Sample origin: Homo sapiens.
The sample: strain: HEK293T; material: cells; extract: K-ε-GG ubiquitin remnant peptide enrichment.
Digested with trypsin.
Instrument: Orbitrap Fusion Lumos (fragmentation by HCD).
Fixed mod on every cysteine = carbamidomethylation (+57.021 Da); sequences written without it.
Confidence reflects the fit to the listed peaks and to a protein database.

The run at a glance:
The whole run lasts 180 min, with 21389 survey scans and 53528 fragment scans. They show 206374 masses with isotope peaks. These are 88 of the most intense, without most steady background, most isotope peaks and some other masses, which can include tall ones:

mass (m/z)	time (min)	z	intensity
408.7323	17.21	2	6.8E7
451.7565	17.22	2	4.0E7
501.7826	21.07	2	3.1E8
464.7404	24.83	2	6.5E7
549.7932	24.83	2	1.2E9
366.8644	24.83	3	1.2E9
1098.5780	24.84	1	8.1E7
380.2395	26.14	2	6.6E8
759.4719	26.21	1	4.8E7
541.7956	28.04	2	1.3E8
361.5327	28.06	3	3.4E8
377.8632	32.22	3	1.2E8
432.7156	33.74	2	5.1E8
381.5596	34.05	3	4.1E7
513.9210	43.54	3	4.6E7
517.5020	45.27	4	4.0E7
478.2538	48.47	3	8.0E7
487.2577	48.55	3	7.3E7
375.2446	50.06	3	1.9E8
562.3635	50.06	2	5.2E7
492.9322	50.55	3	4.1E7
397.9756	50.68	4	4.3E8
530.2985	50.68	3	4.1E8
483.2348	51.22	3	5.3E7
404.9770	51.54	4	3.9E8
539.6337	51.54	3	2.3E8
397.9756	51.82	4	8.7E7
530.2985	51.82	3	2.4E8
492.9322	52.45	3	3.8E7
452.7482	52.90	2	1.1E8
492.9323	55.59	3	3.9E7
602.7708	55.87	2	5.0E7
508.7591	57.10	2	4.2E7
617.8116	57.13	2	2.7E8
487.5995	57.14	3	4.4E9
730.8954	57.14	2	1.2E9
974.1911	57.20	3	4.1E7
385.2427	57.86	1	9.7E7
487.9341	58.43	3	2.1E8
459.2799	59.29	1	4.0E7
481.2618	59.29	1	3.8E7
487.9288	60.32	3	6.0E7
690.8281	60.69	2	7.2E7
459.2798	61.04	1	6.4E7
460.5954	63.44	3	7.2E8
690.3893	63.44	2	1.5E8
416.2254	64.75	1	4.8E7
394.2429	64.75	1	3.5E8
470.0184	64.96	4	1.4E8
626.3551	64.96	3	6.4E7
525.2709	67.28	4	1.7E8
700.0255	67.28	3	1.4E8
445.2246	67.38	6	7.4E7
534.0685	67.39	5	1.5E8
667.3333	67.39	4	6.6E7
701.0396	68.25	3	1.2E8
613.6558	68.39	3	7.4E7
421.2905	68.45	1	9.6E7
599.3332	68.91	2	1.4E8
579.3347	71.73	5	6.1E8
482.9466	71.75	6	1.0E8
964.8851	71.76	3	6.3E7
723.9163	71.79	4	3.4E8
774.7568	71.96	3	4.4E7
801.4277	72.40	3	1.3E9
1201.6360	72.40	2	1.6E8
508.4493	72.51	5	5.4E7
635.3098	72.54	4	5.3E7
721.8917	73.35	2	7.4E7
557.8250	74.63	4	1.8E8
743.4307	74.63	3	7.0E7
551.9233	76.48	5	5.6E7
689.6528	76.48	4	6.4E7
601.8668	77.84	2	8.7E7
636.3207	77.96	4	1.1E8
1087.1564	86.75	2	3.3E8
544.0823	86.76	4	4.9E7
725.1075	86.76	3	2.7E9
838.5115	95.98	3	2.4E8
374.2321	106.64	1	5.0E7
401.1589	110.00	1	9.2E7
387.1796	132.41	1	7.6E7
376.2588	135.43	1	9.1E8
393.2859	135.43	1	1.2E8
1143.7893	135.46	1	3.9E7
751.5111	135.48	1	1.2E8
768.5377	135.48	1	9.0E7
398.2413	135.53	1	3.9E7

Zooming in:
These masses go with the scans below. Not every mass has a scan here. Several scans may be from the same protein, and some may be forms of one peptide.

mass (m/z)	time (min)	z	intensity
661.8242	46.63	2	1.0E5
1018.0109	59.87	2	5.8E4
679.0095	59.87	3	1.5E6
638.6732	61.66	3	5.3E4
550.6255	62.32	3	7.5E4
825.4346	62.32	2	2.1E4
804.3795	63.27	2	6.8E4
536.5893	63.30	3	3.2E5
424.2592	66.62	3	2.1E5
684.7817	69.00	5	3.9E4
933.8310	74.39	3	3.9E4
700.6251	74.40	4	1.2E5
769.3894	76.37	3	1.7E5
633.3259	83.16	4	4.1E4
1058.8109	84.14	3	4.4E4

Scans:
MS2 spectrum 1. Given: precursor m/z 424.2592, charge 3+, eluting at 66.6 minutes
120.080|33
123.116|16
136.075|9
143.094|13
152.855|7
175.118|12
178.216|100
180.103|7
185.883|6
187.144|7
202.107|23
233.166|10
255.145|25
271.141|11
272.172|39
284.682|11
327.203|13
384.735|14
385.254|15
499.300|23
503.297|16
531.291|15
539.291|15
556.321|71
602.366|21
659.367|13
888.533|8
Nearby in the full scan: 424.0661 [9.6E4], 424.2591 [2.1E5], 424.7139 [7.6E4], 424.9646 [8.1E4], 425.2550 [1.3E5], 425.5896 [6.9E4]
Annotation:
- F immonium, 120.080
- y1, 175.118
- y2-NH3, 255.145
- y2, 272.172
- y3, 385.254
- y4, 499.300
- int K[GG]LF, 503.297
- y5-NH3, 539.291
- y5, 556.321
- b4, 602.366
Peptide: VK[GG]LFIGNLPR - high, 99%
From: RNA-binding protein 4 (RBM4, Q9BWF3) (or a close relative)

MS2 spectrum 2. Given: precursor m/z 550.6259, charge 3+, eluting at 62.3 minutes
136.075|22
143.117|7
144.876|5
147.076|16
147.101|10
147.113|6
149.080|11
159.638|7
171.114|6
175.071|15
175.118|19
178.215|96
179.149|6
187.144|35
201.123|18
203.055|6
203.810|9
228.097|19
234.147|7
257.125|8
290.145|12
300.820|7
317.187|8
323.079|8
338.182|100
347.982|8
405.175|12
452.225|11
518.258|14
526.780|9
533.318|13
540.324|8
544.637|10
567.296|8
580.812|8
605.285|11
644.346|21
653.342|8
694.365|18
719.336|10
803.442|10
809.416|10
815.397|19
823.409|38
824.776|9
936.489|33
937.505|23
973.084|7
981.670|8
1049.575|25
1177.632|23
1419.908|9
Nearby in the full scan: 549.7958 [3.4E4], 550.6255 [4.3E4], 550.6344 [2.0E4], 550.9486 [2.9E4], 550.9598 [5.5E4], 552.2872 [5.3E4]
Annotation:
- Y immonium, 136.075
- int AV-CO, 143.117
- a2, 147.076
- int AV, 171.114
- b2, 175.071
- y1, 175.118
- b3-H2O, 228.097
- int QQ, 257.125
- y2, 338.182
- y3, 452.225
- y8-NH3²⁺, 580.812
- y9-H2O²⁺, 644.346
- y9²⁺, 653.342
- y4, 694.365
- y5, 823.409
- y6, 936.489
- y7, 1049.575
- y8, 1177.632
Peptide: SSAVQQLLEK[GG]NYR - high, 99%
From: Dimethyladenosine transferase (DIMT1, Q9UNQ2)

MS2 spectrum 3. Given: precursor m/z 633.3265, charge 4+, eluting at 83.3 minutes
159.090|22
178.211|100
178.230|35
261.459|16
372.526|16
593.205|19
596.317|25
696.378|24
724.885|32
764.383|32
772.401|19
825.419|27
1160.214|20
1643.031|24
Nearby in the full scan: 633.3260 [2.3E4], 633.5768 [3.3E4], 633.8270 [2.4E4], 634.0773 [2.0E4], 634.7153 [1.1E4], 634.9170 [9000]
Annotation:
- W immonium, 159.090
- y11²⁺, 596.317
- y13²⁺, 696.378
- y14²⁺, 724.885
- y6, 764.383
- b8, 825.419
Peptide: MAHLAMAVAWGTVSGIAVDTHVHR - low, 60%
From: Endonuclease III-like protein 1 (NTHL1, P78549), if the peptide is right

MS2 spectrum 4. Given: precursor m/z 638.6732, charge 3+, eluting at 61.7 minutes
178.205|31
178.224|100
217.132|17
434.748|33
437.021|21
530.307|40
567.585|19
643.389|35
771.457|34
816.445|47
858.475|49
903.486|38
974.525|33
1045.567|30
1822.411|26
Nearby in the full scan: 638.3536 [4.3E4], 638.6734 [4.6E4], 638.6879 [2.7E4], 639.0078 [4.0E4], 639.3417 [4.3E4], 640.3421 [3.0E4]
Annotation:
- y5, 530.307
- y6, 643.389
- y7, 771.457
- y8, 858.475
Peptide: IDNETQK[GG]ISQLAAVNR - fairly high, 90%
From: Protein PML (PML, P29590)

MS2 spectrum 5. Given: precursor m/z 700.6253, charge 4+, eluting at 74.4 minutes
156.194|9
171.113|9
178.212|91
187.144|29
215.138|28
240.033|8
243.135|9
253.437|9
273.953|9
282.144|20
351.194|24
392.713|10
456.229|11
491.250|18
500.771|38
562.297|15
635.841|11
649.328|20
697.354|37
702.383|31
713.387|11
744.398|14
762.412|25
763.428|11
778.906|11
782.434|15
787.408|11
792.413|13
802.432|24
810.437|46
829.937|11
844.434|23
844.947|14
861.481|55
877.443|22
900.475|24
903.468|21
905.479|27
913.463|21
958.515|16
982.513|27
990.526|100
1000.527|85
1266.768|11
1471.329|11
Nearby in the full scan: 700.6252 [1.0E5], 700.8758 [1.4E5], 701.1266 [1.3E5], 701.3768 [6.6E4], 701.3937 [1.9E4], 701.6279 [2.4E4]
Annotation:
- int EI-CO, 215.138
- int EI, 243.135
- y6²⁺, 351.194
- y7-H2O²⁺, 392.713
- y4, 491.250
- y9²⁺, 500.771
- b5, 562.297
- b6, 649.328
- int PK[GG]DEI, 697.354
- b7-H2O, 744.398
- b7, 762.412
- y7, 802.432
- int PK[GG]DEIL, 810.437
- b8, 861.481
- b15²⁺, 900.475
- y8, 903.468
- y15²⁺, 905.479
- y9-H2O, 982.513
- b9, 990.526
- y9, 1000.527
Peptide: LPDHVSIVEPK[GG]DEILPTTPISEQK - fairly high, 90%
From: Small ribosomal subunit protein uS3 (RPS3, P23396)

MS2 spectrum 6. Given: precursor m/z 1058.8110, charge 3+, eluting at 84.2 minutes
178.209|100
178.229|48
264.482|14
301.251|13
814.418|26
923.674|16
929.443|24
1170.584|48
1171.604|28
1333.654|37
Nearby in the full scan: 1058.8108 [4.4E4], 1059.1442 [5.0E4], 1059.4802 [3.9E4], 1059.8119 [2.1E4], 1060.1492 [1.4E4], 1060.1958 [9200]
Annotation:
- y5, 814.418
- y6, 929.443
- y9, 1170.584
- y10, 1333.654
Peptide: TPYTMSYGDSLYYNNAYGALDAYYK[GG]R - low, 60%
From: RNA-binding protein 4 (RBM4, Q9BWF3), if the peptide is right

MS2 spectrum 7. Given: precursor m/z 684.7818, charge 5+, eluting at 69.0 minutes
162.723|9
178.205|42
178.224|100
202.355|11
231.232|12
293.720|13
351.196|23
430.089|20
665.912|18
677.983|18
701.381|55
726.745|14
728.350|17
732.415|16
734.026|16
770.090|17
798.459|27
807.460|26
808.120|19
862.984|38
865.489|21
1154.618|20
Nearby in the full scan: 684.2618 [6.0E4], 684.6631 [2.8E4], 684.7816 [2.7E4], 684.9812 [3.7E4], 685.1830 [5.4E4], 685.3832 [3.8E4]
Annotation:
- y6²⁺, 351.196
- y6, 701.381
- b14²⁺, 798.459
- b21³⁺, 807.460
- b15²⁺, 862.984
Peptide: IGPK[GG]KPLPDHVSIVEPKDEILPTTPISEQK - very low, 30%; else IGPKK[GG]PLPDHVSIVEPKDEILPTTPISEQK - very low, 25%
From: Small ribosomal subunit protein uS3 (RPS3, P23396), if the peptide is right

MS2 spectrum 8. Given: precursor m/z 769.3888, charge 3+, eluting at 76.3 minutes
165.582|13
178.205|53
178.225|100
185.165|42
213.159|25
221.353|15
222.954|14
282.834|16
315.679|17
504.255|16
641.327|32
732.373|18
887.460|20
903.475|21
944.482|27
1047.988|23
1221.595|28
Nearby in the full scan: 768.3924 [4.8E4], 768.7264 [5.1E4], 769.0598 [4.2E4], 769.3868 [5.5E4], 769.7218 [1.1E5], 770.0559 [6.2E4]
Annotation:
- a2, 185.165
- b2, 213.159
- y5, 641.327
- y11²⁺, 732.373
- y7, 887.460
- y8, 944.482
- y10, 1221.595
Peptide: VLECDIIK[GG]NYGFVHIEDK - fairly high, 90%
From: RNA-binding protein 4 (RBM4, Q9BWF3) (or a close relative)

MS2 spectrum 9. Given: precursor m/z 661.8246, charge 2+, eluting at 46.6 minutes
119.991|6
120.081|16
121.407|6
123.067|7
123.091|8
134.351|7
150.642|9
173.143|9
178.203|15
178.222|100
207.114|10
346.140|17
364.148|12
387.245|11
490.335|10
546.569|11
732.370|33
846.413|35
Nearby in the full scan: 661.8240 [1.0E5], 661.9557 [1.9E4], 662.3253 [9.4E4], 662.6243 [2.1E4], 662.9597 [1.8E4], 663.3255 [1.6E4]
Annotation:
- F immonium, 120.081
- a2, 207.114
- b3-H2O, 346.140
- b3, 364.148
- y5, 732.370
- y6, 846.413
Peptide: FSEINPDMK[GG]K - medium, 80%; else FSEINPDMKK[GG] - very low, 10%
From: Adhesion G protein-coupled receptor E5 (ADGRE5, P48960)

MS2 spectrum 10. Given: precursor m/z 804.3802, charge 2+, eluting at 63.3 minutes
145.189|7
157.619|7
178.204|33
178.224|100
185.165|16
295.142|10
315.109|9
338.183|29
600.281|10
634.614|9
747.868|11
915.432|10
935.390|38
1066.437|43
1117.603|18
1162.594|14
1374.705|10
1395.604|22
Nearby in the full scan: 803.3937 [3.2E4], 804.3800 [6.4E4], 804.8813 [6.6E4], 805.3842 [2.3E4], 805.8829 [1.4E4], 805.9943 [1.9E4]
Annotation:
- a2, 185.165
- y2, 338.183
- y4, 600.281
- y7, 935.390
- y8, 1066.437
- y10, 1395.604
Peptide: VLSK[GG]MGYDFDYR - fairly high, 90%
From: Adenylate cyclase type 9 (ADCY9, O60503)

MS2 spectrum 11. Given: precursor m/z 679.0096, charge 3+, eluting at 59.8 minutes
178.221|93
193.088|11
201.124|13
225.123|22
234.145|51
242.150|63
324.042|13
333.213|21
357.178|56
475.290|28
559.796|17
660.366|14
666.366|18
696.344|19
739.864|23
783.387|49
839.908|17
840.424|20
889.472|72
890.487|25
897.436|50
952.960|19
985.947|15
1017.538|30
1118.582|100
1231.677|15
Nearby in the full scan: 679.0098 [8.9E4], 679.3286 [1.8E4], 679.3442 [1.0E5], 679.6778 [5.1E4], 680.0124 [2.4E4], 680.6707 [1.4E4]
Annotation:
- int LS, 201.124
- b2-NH3, 225.123
- y2, 234.145
- b2, 242.150
- y3, 333.213
- b3, 357.178
- y5, 475.290
- y10²⁺, 559.796
- y12²⁺, 696.344
- y13²⁺, 739.864
- y14²⁺, 783.387
- y8, 889.472
- y16²⁺, 897.436
- y17-NH3²⁺, 952.960
- y9, 1017.538
- y10, 1118.582
- y11, 1231.677
Peptide: LQDLSSCITQGK[GG]DAAVSK - high, 99%
From: Protein PML (PML, P29590)

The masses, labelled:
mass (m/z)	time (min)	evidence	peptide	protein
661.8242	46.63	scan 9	FSEINPDMK[GG]K (site uncertain)	ADGRE5
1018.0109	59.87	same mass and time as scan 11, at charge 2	LQDLSSCITQGK[GG]DAAVSK	PML
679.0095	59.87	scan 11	LQDLSSCITQGK[GG]DAAVSK	PML
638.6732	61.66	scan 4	IDNETQK[GG]ISQLAAVNR	PML
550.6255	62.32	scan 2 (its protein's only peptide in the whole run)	SSAVQQLLEK[GG]NYR	DIMT1 (rests on one peptide)
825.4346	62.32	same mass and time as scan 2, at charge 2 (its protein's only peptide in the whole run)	SSAVQQLLEK[GG]NYR	DIMT1 (rests on one peptide)
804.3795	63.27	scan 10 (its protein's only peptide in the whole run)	VLSK[GG]MGYDFDYR	ADCY9 (rests on one peptide)
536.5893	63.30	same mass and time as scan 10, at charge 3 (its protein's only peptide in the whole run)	VLSK[GG]MGYDFDYR	ADCY9 (rests on one peptide)
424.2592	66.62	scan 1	VK[GG]LFIGNLPR	RBM4 (or a close relative)
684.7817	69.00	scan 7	IGPK[GG]KPLPDHVSIVEPKDEILPTTPISEQK (only a guess)	RPS3, if the peptide is right
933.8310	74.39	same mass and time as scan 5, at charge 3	LPDHVSIVEPK[GG]DEILPTTPISEQK	RPS3
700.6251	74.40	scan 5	LPDHVSIVEPK[GG]DEILPTTPISEQK	RPS3
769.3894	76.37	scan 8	VLECDIIK[GG]NYGFVHIEDK	RBM4 (or a close relative)
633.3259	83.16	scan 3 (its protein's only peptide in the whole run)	MAHLAMAVAWGTVSGIAVDTHVHR (uncertain)	NTHL1, if the peptide is right (rests on one peptide)
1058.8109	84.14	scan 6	TPYTMSYGDSLYYNNAYGALDAYYK[GG]R (uncertain)	RBM4, if the peptide is right

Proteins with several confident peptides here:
- Scans 1 and 8: 2 peptides of RNA-binding protein 4 (RBM4, Q9BWF3). These scans cover residues 2-11 and 28-45 of its 364 residues. Each could also come from a close relative. Scan 6 may belong here too.
- Scans 4 and 11: 2 peptides of Protein PML (PML, P29590). These scans cover residues 383-400 and 617-632 of its 882 residues.